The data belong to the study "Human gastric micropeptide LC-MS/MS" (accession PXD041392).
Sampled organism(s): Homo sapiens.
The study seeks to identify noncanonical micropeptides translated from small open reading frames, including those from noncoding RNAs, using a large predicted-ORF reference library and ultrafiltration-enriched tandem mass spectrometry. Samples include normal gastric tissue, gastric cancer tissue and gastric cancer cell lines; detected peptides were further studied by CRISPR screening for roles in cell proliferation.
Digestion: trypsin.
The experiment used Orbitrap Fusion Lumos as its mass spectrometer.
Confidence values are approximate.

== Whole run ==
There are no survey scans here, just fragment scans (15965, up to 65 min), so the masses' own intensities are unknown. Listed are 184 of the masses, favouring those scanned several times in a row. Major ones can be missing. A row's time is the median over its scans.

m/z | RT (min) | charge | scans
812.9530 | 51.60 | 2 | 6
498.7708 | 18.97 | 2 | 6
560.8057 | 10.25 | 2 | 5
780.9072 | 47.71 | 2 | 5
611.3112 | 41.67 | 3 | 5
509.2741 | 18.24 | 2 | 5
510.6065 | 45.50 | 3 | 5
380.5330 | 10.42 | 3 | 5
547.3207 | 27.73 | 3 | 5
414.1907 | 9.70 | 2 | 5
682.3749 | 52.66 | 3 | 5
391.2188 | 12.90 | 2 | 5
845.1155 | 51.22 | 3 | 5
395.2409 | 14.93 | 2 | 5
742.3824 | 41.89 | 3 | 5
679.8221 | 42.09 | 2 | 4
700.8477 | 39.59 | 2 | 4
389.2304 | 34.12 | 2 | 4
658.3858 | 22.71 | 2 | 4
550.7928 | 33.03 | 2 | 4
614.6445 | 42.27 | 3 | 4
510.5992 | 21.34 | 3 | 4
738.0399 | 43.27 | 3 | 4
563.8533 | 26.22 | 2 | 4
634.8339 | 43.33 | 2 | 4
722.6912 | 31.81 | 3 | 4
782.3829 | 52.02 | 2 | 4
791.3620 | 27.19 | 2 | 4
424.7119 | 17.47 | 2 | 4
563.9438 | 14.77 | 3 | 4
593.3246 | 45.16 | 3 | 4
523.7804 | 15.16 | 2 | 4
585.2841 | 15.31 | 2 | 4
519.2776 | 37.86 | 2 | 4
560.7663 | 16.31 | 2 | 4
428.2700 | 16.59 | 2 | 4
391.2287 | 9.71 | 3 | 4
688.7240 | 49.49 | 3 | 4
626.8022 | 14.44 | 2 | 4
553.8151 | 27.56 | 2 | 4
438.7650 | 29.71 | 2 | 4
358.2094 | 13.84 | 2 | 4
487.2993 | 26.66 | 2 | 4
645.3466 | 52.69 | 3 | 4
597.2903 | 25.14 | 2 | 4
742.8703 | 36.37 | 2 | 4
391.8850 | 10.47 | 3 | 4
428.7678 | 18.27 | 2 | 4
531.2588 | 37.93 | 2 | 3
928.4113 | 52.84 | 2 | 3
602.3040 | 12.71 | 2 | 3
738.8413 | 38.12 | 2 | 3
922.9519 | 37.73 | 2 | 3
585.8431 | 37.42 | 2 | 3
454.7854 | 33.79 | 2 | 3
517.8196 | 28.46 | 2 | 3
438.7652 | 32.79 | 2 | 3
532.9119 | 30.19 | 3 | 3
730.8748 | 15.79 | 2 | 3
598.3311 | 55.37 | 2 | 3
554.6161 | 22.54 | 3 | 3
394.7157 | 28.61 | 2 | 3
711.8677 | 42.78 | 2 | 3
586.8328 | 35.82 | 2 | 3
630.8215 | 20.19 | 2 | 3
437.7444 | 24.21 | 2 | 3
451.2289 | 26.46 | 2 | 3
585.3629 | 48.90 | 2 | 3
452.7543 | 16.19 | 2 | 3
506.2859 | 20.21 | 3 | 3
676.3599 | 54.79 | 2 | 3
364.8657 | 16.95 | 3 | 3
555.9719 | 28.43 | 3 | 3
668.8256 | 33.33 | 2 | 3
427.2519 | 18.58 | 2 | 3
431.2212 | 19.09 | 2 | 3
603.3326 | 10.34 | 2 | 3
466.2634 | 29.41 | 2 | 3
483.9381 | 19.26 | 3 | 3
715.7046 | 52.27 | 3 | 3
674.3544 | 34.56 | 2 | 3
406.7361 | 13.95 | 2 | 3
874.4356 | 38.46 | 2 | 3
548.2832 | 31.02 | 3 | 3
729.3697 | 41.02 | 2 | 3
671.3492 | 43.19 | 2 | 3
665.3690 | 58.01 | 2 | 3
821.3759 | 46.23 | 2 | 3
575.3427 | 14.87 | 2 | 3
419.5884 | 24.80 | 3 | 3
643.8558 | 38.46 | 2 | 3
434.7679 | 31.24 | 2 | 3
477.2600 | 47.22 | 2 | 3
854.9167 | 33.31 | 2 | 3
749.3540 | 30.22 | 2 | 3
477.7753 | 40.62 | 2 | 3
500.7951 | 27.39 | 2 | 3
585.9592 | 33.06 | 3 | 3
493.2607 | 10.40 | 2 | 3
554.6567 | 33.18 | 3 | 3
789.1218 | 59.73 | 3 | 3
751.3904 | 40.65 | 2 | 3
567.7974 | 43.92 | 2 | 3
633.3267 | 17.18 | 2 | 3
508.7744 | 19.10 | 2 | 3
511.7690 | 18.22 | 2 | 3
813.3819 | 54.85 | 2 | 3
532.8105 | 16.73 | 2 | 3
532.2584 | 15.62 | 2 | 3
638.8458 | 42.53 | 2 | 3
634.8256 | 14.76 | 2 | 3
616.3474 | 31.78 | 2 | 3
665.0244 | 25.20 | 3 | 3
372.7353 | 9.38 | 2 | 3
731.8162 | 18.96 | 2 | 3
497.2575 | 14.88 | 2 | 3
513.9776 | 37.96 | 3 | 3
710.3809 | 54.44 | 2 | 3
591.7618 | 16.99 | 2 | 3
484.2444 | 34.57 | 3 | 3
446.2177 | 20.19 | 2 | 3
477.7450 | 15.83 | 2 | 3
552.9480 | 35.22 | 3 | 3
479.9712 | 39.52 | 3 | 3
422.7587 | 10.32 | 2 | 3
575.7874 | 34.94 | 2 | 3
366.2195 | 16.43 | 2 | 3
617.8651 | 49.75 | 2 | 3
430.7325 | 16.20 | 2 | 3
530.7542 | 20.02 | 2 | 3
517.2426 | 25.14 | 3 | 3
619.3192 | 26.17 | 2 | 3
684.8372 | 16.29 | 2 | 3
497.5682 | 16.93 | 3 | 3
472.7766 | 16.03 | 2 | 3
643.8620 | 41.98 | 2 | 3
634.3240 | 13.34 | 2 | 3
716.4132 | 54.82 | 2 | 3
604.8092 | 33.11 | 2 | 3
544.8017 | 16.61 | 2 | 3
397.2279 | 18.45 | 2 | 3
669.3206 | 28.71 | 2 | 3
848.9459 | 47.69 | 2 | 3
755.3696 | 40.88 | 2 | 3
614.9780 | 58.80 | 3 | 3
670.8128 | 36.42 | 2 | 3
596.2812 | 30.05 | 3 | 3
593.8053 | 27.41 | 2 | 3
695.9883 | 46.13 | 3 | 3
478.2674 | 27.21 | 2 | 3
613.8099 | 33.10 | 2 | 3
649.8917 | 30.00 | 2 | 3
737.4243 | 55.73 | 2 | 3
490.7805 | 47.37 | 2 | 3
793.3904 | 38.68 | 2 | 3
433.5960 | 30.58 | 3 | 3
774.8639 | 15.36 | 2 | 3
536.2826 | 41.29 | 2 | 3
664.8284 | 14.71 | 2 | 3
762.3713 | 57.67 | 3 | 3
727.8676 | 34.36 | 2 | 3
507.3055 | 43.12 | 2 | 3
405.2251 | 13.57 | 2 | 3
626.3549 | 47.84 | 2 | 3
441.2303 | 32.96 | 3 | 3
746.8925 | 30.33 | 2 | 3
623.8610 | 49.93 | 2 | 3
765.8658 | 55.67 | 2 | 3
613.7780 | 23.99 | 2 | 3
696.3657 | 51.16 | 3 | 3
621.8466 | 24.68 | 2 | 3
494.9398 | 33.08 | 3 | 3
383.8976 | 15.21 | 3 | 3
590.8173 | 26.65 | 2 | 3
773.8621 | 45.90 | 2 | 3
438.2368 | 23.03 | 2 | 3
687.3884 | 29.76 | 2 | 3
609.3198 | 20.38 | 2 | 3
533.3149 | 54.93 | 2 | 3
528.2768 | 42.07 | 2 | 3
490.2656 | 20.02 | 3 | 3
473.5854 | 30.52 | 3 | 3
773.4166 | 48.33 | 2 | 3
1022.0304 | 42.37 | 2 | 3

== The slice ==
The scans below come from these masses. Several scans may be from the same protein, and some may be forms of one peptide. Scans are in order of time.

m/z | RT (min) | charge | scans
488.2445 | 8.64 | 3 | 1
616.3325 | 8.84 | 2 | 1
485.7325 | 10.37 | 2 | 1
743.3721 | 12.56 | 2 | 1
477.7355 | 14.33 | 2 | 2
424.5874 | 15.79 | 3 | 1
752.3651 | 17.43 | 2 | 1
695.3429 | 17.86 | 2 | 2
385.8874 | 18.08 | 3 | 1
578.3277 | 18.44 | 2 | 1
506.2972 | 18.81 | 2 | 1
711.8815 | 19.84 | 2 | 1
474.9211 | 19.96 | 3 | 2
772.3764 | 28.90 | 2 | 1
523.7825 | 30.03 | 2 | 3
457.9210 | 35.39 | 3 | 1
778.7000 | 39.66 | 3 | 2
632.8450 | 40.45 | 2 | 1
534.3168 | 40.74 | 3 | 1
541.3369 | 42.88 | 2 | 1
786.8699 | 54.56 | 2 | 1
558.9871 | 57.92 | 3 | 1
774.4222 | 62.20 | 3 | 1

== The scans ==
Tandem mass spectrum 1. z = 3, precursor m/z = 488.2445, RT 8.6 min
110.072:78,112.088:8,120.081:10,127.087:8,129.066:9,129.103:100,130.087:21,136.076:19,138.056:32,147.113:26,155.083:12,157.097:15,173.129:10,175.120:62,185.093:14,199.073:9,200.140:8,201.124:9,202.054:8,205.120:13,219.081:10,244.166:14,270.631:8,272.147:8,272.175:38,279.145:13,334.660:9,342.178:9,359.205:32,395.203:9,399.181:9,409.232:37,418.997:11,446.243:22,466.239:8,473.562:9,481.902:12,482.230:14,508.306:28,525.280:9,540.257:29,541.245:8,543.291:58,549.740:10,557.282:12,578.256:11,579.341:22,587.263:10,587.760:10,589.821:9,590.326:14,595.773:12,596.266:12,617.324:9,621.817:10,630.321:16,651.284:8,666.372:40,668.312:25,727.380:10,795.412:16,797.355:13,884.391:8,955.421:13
Ions assigned:
175.12 y1
272.18 y2
409.23 y3
205.12 y3++
508.31 y4
579.34 y5
666.37 y6
795.41 y7
540.26 b4
270.63 b4++
668.31 b5
334.66 b5++
797.36 b6
399.18 b6++
884.39 b7
955.42 b8
651.28 b5-NH3
587.76 b10-NH3++
395.20 int SAVH
110.07 immonium H
112.09 immonium R-NH3
Top candidate: (+26.02)-NRNEQESAVHPR
Chance of being right: 80%
Competing matches: something else (confidence 20%)

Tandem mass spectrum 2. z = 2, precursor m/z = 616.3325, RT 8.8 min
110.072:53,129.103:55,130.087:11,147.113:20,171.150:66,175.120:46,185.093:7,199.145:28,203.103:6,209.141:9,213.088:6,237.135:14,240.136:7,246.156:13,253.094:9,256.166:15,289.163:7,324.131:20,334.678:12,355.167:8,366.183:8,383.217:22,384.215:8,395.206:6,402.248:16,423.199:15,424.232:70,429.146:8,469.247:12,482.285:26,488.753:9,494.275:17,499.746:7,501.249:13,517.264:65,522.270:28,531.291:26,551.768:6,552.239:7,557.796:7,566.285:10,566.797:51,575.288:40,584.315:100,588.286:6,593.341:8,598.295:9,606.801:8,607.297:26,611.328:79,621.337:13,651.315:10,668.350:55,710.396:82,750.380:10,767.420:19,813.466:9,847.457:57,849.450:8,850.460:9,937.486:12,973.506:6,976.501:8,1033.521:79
Ions assigned:
175.12 y1
246.16 y2
383.22 y3
482.29 y4
611.33 y5
710.40 y6
847.46 y7
424.23 y7++
976.50 y8
488.75 y8++
1033.52 y9
517.26 y9++
566.80 y10++
199.15 b2
256.17 b3
522.27 b5
621.34 b6
750.38 b7
849.45 b8
557.80 y10-H2O++
171.15 a2
494.28 a5
593.34 a6
209.14 int HV-CO
237.14 int HV
324.13 int GEH
423.20 int VGEH
110.07 immonium H
850.46 b8 isotope
Top candidate: VVGEHVEVHAR
Chance of being right: 99%

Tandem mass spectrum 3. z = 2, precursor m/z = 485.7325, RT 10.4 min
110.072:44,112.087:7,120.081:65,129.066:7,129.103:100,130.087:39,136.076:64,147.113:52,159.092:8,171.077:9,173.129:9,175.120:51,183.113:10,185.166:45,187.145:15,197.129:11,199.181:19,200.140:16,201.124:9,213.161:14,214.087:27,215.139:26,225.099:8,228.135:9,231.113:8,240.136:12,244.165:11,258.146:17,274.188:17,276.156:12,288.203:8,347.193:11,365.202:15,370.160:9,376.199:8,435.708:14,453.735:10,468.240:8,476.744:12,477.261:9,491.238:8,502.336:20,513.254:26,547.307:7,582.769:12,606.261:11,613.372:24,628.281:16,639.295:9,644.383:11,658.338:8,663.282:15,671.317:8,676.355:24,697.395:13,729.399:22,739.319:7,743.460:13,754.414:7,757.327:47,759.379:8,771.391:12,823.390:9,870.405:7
Ions assigned:
147.11 y1
276.16 y2
347.19 y3
547.31 y5
676.36 y6
823.39 y7
129.10 y1-H2O
130.09 y1-NH3
258.15 y2-H2O
658.34 y6-H2O
231.11 b2-CH4SO
606.26 b5-H2O
453.74 prec-CH4SO++
120.08 immonium F
Top candidate: FM(+15.99)ETVAEK
Chance of being right: 99%

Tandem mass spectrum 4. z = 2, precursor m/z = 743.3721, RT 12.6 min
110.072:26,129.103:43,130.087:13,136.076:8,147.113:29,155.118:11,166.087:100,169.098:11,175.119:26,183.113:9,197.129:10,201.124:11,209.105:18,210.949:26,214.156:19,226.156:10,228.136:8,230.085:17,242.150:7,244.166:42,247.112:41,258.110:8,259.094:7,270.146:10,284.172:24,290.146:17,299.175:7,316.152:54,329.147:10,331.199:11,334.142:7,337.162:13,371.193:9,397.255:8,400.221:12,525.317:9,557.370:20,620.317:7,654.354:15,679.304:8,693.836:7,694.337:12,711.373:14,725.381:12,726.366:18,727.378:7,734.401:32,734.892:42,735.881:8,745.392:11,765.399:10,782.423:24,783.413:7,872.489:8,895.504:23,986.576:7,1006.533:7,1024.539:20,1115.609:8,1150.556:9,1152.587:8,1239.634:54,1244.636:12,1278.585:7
Ions assigned:
147.11 y1
284.17 y2
397.26 y3
525.32 y4
654.35 y5
782.42 y6
895.50 y7
1024.54 y8
1152.59 y9
1239.63 y10
620.32 y10++
693.84 y11++
247.11 b2
334.14 b3
129.10 y1-H2O
130.09 y1-NH3
765.40 y6-NH3
1006.53 y8-H2O
183.11 b2-CH4SO
270.15 b3-CH4SO
711.37 prec-CH4SO++
371.19 int QEI
110.07 immonium H
Top candidate: VM(+15.99)SQEIQEQLHK
Chance of being right: 99%

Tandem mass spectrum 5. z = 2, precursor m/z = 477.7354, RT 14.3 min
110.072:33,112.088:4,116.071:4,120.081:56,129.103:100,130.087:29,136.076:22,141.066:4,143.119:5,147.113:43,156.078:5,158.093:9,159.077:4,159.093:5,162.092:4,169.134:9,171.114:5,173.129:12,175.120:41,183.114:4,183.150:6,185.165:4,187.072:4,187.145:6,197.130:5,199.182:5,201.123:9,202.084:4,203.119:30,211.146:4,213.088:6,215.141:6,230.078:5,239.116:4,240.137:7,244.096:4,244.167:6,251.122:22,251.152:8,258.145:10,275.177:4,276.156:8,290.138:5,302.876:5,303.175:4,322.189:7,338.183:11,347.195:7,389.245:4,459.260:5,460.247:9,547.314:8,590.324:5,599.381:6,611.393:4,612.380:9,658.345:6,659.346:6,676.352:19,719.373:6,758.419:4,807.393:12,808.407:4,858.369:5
Against scan 3, this peptide measures about 15.99 Da lighter. The peaks in common include scan 3's y1, y2, y3, y5 and y6. Shifted by that mass: that scan's y7 to 807.39.
Ions assigned:
147.11 y1
276.16 y2
347.20 y3
547.31 y5
676.35 y6
807.39 y7
129.10 y1-H2O
130.09 y1-NH3
258.15 y2-H2O
658.35 y6-H2O
251.12 a2
120.08 immonium F
Top candidate: FMETVAEK
Chance of being right: 99%

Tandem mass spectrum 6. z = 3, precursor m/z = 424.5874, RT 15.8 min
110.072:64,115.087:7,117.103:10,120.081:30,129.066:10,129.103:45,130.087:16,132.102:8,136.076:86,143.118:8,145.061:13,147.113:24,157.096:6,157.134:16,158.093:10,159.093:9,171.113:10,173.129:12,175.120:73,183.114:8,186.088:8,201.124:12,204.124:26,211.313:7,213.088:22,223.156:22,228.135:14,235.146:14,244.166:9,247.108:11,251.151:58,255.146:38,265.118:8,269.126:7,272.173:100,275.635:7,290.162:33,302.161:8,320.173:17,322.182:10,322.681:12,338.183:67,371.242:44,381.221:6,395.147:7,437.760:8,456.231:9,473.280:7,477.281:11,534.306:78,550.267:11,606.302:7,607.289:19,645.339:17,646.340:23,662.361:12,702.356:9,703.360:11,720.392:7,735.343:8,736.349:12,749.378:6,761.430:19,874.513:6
Ions assigned:
175.12 y1
477.28 y4
761.43 y7
381.22 y7++
874.51 y8
437.76 y8++
473.28 y9++
228.14 b2
158.09 y1-NH3
Top candidate: VQVALGNISSKR
Chance of being right: 90%

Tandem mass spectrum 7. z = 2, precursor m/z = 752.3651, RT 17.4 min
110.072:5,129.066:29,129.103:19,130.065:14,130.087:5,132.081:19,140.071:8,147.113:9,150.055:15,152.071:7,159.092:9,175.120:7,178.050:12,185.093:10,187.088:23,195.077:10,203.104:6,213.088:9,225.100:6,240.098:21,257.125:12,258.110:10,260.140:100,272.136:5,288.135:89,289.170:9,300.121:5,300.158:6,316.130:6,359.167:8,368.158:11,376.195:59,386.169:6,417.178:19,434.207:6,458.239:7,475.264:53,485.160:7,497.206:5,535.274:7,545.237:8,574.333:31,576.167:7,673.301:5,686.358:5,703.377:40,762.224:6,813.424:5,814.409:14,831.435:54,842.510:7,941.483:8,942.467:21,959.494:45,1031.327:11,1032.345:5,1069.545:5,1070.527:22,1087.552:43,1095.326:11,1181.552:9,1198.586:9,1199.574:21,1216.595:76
Ions assigned:
376.20 y3
475.26 y4
574.33 y5
703.38 y6
831.44 y7
959.49 y8
1087.55 y9
1216.60 y10
288.14 b2
417.18 b3
545.24 b4
673.30 b5
272.14 y2-NH3
359.17 y3-NH3
458.24 y4-NH3
813.42 y7-H2O
814.41 y7-NH3
941.48 y8-H2O
942.47 y8-NH3
1069.55 y9-H2O
1070.53 y9-NH3
535.27 y9-H2O++
1198.59 y10-H2O
1199.57 y10-NH3
260.14 a2
240.10 int EQ-H2O
257.13 int QQ
258.11 int EQ
316.13 int WE
368.16 int EQQ-H2O
386.17 int EQQ
159.09 immonium W
Top candidate: TWEQQQEVVSRN
Chance of being right: 99%

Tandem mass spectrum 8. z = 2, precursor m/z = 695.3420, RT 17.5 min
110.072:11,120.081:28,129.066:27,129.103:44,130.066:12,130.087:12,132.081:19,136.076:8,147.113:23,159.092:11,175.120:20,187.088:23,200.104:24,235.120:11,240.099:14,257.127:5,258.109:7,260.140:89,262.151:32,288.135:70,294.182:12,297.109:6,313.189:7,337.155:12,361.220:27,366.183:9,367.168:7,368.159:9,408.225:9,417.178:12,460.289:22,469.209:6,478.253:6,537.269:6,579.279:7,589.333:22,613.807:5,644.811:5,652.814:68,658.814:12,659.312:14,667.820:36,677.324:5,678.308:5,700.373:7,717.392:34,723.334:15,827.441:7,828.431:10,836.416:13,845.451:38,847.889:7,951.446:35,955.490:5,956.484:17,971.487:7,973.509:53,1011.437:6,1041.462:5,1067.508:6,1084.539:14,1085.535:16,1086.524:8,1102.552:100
Relative to scan 7, this peptide measures about 114.05 Da lighter. Shared peaks include scan 7's b2 and b3. Moved by the same mass: that scan's y3 to 262.15 (y2 here), y4 to 361.22 (y3 here), y5 to 460.29 (y4 here), y6 to 589.33 (y5 here), y7 to 717.39 (y6 here).
Ions assigned:
175.12 y1
262.15 y2
361.22 y3
460.29 y4
589.33 y5
717.39 y6
845.45 y7
973.51 y8
1102.55 y9
288.14 b2
417.18 b3
827.44 y7-H2O
828.43 y7-NH3
955.49 y8-H2O
956.48 y8-NH3
478.25 y8-H2O++
1084.54 y9-H2O
1085.54 y9-NH3
260.14 a2
240.10 int EQ-H2O
257.13 int QQ
258.11 int EQ
159.09 immonium W
Top candidate: TWEQQQEVVSR
Chance of being right: 99%

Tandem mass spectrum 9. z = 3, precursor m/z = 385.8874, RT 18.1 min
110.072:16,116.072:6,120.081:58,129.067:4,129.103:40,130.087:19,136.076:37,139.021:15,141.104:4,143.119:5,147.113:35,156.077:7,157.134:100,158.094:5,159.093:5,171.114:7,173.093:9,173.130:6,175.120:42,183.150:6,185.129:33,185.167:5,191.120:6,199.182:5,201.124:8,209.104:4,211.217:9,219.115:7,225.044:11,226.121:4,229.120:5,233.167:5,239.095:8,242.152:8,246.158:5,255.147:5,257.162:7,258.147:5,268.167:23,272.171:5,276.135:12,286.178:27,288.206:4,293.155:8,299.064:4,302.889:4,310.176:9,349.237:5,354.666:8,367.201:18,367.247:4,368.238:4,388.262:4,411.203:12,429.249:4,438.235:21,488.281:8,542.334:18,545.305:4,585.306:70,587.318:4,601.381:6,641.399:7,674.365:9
Ions assigned:
147.11 y1
388.26 y3
129.10 y1-H2O
130.09 y1-NH3
257.16 y2-H2O
258.15 y2-NH3
587.32 b5-H2O
120.08 immonium F
136.08 immonium Y
Top candidate: KLESFYIQK
Chance of being right: 85%
Competing matches: something else (confidence 15%)

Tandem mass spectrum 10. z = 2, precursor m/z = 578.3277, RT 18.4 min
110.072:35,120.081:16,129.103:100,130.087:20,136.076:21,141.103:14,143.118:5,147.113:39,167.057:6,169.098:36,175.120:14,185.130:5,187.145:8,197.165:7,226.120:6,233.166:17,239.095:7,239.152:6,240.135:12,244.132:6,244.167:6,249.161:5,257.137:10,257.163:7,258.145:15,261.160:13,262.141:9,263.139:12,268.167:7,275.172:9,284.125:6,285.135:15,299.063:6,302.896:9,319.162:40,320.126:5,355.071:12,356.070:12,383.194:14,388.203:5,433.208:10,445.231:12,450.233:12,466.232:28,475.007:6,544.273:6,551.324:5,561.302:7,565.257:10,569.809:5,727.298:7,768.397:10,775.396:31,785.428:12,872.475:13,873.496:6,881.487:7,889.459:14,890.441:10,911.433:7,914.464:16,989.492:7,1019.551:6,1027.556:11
Ions assigned:
147.11 y1
275.17 y2
551.32 y4
785.43 y6
914.46 y7
1027.56 y8
768.40 b6
881.49 b7
129.10 y1-H2O
130.09 y1-NH3
257.16 y2-H2O
258.15 y2-NH3
569.81 prec-NH3++
120.08 immonium F
136.08 immonium Y
Top candidate: KLESFYIQK
Chance of being right: 99%

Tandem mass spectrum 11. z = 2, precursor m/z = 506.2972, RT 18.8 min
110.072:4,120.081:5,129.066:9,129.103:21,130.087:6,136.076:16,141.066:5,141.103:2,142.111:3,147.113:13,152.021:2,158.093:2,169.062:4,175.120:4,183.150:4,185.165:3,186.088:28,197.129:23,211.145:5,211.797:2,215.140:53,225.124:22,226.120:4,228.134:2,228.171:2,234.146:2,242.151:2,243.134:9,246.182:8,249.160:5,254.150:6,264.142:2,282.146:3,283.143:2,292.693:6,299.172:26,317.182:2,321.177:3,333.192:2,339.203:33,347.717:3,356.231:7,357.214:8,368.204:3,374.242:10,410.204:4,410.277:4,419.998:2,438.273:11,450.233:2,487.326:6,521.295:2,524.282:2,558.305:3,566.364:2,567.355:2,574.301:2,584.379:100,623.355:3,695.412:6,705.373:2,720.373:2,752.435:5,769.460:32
Ions assigned:
147.11 y1
246.18 y2
374.24 y3
487.33 y4
584.38 y5
292.69 y5++
769.46 y7
243.13 b2
129.10 y1-H2O
130.09 y1-NH3
228.17 y2-H2O
356.23 y3-H2O
357.21 y3-NH3
567.36 y5-NH3
695.41 y6-NH3
752.44 y7-NH3
225.12 b2-H2O
282.15 b3-H2O
410.20 b4-H2O
215.14 a2
158.09 int GQ-CO
183.15 int PL-CO
186.09 int GQ
211.15 int PL
226.12 int QP
228.13 int QV
242.15 int LQ
283.14 int GQP
299.17 int LGQ
339.20 int QPL
438.27 int PLQV
Top candidate: ELGQPLQVK
Chance of being right: 99%

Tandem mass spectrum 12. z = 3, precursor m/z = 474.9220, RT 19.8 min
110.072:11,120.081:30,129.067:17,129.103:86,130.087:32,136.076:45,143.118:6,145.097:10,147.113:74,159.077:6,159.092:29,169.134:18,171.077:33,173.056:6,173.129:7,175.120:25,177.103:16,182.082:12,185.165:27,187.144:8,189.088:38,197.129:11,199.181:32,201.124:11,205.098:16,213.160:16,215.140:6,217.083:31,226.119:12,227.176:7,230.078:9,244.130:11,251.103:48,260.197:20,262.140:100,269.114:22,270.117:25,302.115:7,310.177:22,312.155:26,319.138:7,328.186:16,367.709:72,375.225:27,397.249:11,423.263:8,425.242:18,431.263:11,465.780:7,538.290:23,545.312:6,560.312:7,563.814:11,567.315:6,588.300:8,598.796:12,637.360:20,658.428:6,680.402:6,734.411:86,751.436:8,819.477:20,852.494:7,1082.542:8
Ions assigned:
147.11 y1
310.18 y2
567.32 y4
680.40 y5
751.44 y6
852.49 y7
1082.54 y9
598.80 y10++
227.18 b2
129.10 y1-H2O
130.09 y1-NH3
734.41 y6-NH3
367.71 y6-NH3++
199.18 a2
136.08 immonium Y
Top candidate: ILNDDTALKEYK
Chance of being right: 99%

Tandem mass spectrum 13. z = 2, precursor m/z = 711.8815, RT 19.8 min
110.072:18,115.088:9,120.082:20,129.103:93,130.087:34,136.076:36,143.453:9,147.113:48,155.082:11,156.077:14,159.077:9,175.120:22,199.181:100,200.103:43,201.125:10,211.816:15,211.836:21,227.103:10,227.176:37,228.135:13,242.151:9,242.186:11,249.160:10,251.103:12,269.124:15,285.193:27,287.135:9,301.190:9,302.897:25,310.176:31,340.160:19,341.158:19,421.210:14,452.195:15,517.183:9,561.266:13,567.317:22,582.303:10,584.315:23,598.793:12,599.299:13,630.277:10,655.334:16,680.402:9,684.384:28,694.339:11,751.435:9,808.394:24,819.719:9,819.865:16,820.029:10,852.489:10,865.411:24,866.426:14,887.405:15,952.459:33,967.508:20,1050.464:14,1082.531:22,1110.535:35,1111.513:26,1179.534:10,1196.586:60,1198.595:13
The same neutral mass as scan 12, at another charge and at about the same time. Shared peaks include that scan's y1, y2, y4, y5, y6, y7, y9 and y10++.
Ions assigned:
147.11 y1
310.18 y2
567.32 y4
680.40 y5
751.44 y6
852.49 y7
967.51 y8
1082.53 y9
1196.59 y10
598.79 y10++
655.33 y11++
227.18 b2
129.10 y1-H2O
130.09 y1-NH3
421.21 y3-H2O
1179.53 y10-NH3
199.18 a2
136.08 immonium Y
599.30 y10++ isotope
Top candidate: ILNDDTALKEYK
Chance of being right: 99%

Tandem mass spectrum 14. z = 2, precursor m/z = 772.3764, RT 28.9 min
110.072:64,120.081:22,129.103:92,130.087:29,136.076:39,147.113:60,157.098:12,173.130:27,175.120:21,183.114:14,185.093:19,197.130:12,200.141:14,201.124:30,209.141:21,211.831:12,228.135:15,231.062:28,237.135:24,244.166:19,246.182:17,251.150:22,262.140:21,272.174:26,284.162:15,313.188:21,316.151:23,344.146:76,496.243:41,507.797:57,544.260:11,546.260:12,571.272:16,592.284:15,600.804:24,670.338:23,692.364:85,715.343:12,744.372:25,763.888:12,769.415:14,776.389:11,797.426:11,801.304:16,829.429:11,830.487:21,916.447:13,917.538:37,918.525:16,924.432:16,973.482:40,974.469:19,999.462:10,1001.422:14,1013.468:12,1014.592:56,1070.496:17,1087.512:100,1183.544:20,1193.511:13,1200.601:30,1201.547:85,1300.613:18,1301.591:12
Ions assigned:
147.11 y1
262.14 y2
496.24 y4
692.36 y6
829.43 y7
916.45 y8
973.48 y9
1087.51 y10
544.26 y10++
1200.60 y11
600.80 y11++
231.06 b2
344.15 b3
571.27 b5
129.10 y1-H2O
130.09 y1-NH3
1070.50 y10-NH3
592.28 y11-NH3++
316.15 a3
197.13 int PV
200.14 int LN-CO
228.14 int LN
284.16 int PVS
546.26 int PVSFD
110.07 immonium H
120.08 immonium F
Top candidate: DDILNGSHPVSFDK
Chance of being right: 99%

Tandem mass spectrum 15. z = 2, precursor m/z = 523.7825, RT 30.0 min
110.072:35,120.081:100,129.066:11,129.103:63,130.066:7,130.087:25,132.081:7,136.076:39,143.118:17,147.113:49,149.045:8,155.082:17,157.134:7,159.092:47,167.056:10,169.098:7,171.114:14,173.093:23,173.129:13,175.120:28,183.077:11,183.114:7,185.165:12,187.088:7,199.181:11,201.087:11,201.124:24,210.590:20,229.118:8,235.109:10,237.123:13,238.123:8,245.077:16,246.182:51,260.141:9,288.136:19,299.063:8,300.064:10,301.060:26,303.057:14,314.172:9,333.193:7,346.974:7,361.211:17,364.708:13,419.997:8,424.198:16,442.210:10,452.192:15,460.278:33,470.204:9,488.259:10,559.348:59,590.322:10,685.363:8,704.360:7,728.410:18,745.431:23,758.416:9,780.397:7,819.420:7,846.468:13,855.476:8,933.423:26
Ions assigned:
147.11 y1
246.18 y2
361.21 y3
460.28 y4
559.35 y5
745.43 y6
846.47 y7
201.09 b2
129.10 y1-H2O
130.09 y1-NH3
728.41 y6-NH3
364.71 y6-NH3++
183.08 b2-H2O
470.20 b4-H2O
173.09 a2
314.17 int VVD
159.09 immonium W
Top candidate: EATWVVDVK
Chance of being right: 99%

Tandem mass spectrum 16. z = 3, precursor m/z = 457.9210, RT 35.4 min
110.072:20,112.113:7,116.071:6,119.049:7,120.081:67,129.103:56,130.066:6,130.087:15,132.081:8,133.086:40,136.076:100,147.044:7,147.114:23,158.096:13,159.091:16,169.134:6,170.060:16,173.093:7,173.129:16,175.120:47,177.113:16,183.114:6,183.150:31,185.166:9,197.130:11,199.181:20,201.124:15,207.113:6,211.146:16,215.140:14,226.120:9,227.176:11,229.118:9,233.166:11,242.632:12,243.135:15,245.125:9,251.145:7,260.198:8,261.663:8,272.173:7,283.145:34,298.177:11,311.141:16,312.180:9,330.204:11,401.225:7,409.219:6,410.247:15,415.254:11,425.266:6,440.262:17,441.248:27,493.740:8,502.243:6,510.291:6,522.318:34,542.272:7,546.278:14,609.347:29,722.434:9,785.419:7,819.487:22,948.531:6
Ions assigned:
175.12 y1
312.18 y2
425.27 y3
522.32 y4
261.66 y4++
609.35 y5
722.43 y6
819.49 y7
410.25 y7++
948.53 y8
311.14 b2
158.10 y1-NH3
283.15 a2
173.13 int LS-CO
183.11 int LS-H2O
183.15 int PL-CO
201.12 int LS
211.15 int PL
215.14 int IE-CO
243.14 int IE
298.18 int PLS
110.07 immonium H
120.08 immonium F
136.08 immonium Y
Top candidate: YFIEPLSPIHR
Chance of being right: 99%

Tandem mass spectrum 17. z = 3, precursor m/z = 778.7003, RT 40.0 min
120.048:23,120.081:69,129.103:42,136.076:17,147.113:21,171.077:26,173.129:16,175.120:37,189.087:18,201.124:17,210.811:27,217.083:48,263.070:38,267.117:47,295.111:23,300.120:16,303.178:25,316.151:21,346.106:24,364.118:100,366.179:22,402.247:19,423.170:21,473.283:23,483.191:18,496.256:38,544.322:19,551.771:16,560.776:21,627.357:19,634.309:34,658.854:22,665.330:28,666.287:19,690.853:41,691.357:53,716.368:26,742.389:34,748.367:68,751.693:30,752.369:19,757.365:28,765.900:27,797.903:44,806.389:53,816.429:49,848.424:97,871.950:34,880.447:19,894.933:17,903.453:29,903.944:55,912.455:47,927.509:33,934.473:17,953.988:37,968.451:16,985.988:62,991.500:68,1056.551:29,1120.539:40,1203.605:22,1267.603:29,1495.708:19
Ions assigned:
175.12 y1
303.18 y2
402.25 y3
473.28 y4
544.32 y5
691.36 y6
806.39 y7
934.47 y8
991.50 y9
496.26 y9++
1120.54 y10
560.78 y10++
1267.60 y11
634.31 y11++
690.85 y12++
748.37 y13++
797.90 y14++
848.42 y15++
912.46 y16++
985.99 y17++
217.08 b2
364.12 b3
627.36 y6-CH4SO
742.39 y7-CH4SO
927.51 y9-CH4SO
1056.55 y10-CH4SO
551.77 y10-H2O++
658.85 y12-CH4SO++
716.37 y13-CH4SO++
765.90 y14-CH4SO++
816.43 y15-CH4SO++
903.45 y16-H2O++
903.94 y16-NH3++
953.99 y17-CH4SO++
300.12 b3-CH4SO
346.11 b3-H2O
189.09 a2
757.37 prec-CH4SO+++
173.13 int TV-CO
201.12 int TV
263.07 int DM(+15.99)
267.12 int M(+15.99)F-CO
295.11 int M(+15.99)F
316.15 int TVD
423.17 int M(+15.99)FQ
120.08 immonium F
Top candidate: TDM(+15.99)FQTVDLFEGKDM(+15.99)AAVQR
Chance of being right: 99%

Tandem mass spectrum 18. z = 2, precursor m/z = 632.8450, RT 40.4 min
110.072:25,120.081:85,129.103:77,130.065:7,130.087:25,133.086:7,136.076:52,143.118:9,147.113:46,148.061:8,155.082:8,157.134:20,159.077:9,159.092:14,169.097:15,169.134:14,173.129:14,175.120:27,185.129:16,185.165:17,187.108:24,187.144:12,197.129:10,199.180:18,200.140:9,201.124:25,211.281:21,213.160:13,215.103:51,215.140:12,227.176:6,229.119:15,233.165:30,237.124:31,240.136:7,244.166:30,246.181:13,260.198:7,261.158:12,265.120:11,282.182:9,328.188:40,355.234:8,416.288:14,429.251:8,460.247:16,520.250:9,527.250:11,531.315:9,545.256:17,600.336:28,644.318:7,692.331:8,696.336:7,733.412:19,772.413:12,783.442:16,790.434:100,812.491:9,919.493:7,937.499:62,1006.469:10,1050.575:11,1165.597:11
Ions assigned:
147.11 y1
246.18 y2
416.29 y4
531.32 y5
733.41 y7
790.43 y8
937.50 y9
1050.58 y10
1165.60 y11
215.10 b2
328.19 b3
129.10 y1-H2O
130.09 y1-NH3
772.41 y8-H2O
919.49 y9-H2O
460.25 y9-H2O++
187.11 a2
159.08 int GT
201.12 int DL-CO
229.12 int DL
233.17 int LF-CO
261.16 int LF
120.08 immonium F
Top candidate: VDLFGTTDAVVK
Chance of being right: 99%

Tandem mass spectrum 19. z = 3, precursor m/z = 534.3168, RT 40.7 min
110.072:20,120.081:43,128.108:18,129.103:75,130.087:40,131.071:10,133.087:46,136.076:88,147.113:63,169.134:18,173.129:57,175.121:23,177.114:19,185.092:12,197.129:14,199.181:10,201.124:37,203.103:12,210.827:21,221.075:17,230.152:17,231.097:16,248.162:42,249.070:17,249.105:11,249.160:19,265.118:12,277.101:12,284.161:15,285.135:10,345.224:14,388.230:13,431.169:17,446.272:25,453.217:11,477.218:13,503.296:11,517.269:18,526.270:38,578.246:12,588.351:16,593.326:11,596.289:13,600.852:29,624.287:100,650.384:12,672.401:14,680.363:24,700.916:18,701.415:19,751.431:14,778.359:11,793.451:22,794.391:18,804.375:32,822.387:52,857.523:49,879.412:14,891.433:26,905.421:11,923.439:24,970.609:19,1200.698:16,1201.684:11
Ions assigned:
175.12 y1
345.22 y3
672.40 y6
857.52 y8
970.61 y9
1200.70 y11
600.85 y11++
650.38 y12++
700.92 y13++
751.43 y14++
201.12 b2
284.16 b3-H2O
173.13 a2
701.42 y13++ isotope
Top candidate: VTTVTEIGKDVIGLR
Chance of being right: 99%

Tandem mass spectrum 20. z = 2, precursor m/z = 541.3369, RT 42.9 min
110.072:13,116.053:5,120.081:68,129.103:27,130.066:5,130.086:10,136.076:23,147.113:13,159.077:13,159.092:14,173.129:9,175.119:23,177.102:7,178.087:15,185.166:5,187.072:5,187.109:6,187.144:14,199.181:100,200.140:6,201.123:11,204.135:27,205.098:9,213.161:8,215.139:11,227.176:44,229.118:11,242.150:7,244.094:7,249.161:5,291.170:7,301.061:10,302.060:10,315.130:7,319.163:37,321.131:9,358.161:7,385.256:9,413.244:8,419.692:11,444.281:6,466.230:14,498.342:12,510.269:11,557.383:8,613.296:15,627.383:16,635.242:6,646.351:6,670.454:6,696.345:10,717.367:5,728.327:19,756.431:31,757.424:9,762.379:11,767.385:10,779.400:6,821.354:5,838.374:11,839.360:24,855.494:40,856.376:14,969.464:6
Ions assigned:
175.12 y1
385.26 y3
498.34 y4
627.38 y5
756.43 y6
855.49 y7
227.18 b2
199.18 a2
358.16 int VEE
Top candidate: LLVEELPLR
Chance of being right: 99%

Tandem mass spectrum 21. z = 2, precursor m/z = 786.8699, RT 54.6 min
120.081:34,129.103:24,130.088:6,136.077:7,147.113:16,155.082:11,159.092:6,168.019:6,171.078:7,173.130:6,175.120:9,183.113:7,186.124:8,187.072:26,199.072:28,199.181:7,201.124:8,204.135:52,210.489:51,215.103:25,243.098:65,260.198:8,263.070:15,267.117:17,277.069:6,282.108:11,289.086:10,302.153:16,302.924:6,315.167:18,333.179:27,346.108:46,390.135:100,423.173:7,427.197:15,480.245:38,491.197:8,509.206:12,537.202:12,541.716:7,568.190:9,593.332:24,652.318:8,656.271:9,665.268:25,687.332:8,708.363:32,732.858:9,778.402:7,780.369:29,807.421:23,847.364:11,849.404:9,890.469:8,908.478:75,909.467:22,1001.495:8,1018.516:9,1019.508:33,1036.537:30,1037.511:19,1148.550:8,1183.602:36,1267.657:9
Ions assigned:
147.11 y1
204.14 y2
333.18 y3
480.25 y4
593.33 y5
708.36 y6
807.42 y7
908.48 y8
1036.54 y9
1183.60 y10
243.10 b2
390.14 b3
537.20 b4
665.27 b5
129.10 y1-H2O
130.09 y1-NH3
186.12 y2-H2O
315.17 y3-H2O
890.47 y8-H2O
1018.52 y9-H2O
1019.51 y9-NH3
847.36 b7-H2O
215.10 a2
509.21 a4
173.13 int TV-CO
183.11 int TV-H2O
187.07 int EG
201.12 int TV
263.07 int DM(+15.99)
423.17 int M(+15.99)FQ
120.08 immonium F
Top candidate: (+26.02)-TDM(+15.99)FQTVDLFEGK
Chance of being right: 90%

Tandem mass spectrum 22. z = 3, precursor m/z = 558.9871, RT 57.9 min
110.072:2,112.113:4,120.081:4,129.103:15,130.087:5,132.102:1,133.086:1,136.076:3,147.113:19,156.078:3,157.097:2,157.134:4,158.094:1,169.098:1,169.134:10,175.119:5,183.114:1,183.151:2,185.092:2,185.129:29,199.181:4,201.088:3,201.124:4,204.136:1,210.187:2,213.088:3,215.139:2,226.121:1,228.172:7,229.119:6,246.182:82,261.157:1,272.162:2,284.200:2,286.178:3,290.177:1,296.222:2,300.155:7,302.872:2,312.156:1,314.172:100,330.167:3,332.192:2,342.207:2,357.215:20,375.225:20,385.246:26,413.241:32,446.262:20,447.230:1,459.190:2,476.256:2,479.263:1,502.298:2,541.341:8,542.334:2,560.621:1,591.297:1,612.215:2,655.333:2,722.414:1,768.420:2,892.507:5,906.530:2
Ions assigned: no ion series assigned
Top candidate: unknown

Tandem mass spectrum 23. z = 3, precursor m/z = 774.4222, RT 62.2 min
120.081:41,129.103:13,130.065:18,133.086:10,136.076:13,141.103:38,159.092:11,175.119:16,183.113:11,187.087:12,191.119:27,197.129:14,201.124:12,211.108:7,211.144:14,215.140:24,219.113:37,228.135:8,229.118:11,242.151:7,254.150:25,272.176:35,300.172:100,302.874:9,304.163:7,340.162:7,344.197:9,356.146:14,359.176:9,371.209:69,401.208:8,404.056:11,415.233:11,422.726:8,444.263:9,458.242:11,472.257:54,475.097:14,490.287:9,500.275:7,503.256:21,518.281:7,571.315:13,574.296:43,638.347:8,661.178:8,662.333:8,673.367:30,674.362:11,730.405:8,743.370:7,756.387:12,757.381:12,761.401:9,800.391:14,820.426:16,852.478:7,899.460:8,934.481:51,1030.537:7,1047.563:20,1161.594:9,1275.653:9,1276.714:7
Ions assigned:
175.12 y1
304.16 y2
503.26 y4
574.30 y5
673.37 y6
820.43 y7
934.48 y8
1047.56 y9
1275.65 y11
638.35 y11++
730.41 y13++
359.18 b3
662.33 b6
761.40 b7
1161.59 b11
1030.54 y9-NH3
242.15 int VAA
120.08 immonium F
Top candidate: QMVFGVVTAIDLLNFVAAQER
Chance of being right: 98%

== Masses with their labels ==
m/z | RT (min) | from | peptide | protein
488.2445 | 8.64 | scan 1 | (+26.02)-NRNEQESAVHPR (uncertain) | DBNL, if the peptide is right
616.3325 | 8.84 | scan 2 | VVGEHVEVHAR | HSPB6
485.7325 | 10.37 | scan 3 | FM(+15.99)ETVAEK | CLU
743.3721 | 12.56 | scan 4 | VM(+15.99)SQEIQEQLHK | DYNC1H1
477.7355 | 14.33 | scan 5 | FMETVAEK | CLU
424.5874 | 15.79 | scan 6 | VQVALGNISSKR | DCTN3
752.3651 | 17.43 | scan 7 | TWEQQQEVVSRN | DBNL
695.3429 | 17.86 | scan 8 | TWEQQQEVVSR | DBNL
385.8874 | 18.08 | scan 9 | KLESFYIQK | HEXB
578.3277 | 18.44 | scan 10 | KLESFYIQK | HEXB
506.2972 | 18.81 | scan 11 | ELGQPLQVK | ATP4B
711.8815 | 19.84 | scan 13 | ILNDDTALKEYK | RAD23B
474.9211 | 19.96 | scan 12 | ILNDDTALKEYK | RAD23B
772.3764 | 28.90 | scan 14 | DDILNGSHPVSFDK | TLN1
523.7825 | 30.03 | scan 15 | EATWVVDVK | SCP2
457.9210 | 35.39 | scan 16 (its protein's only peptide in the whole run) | YFIEPLSPIHR | ADAM28 (rests on one peptide)
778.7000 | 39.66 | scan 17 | TDM(+15.99)FQTVDLFEGKDM(+15.99)AAVQR | TAGLN
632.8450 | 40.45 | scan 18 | VDLFGTTDAVVK | COPA
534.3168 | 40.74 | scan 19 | VTTVTEIGKDVIGLR | COPA
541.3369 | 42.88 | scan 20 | LLVEELPLR | DMD
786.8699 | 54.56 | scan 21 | (+26.02)-TDM(+15.99)FQTVDLFEGK | TAGLN
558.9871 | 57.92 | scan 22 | no label | -
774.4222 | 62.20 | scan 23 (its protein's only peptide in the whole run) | QMVFGVVTAIDLLNFVAAQER | CBS (rests on one peptide)

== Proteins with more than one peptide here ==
- Scans 7 and 8: 2 peptides of Drebrin-like protein (DBNL, Q9UJU6). These scans cover residues 236-247 of its 430 residues. Scan 1 may belong here too.
- Scans 17 and 21: 2 peptides of Transgelin (TAGLN, Q01995). These scans cover residues 109-128 of its 201 residues.
- Scans 18 and 19: 2 peptides of Coatomer subunit alpha (COPA, P53621). These scans cover residues 187-198 and 1203-1217 of its 1224 residues.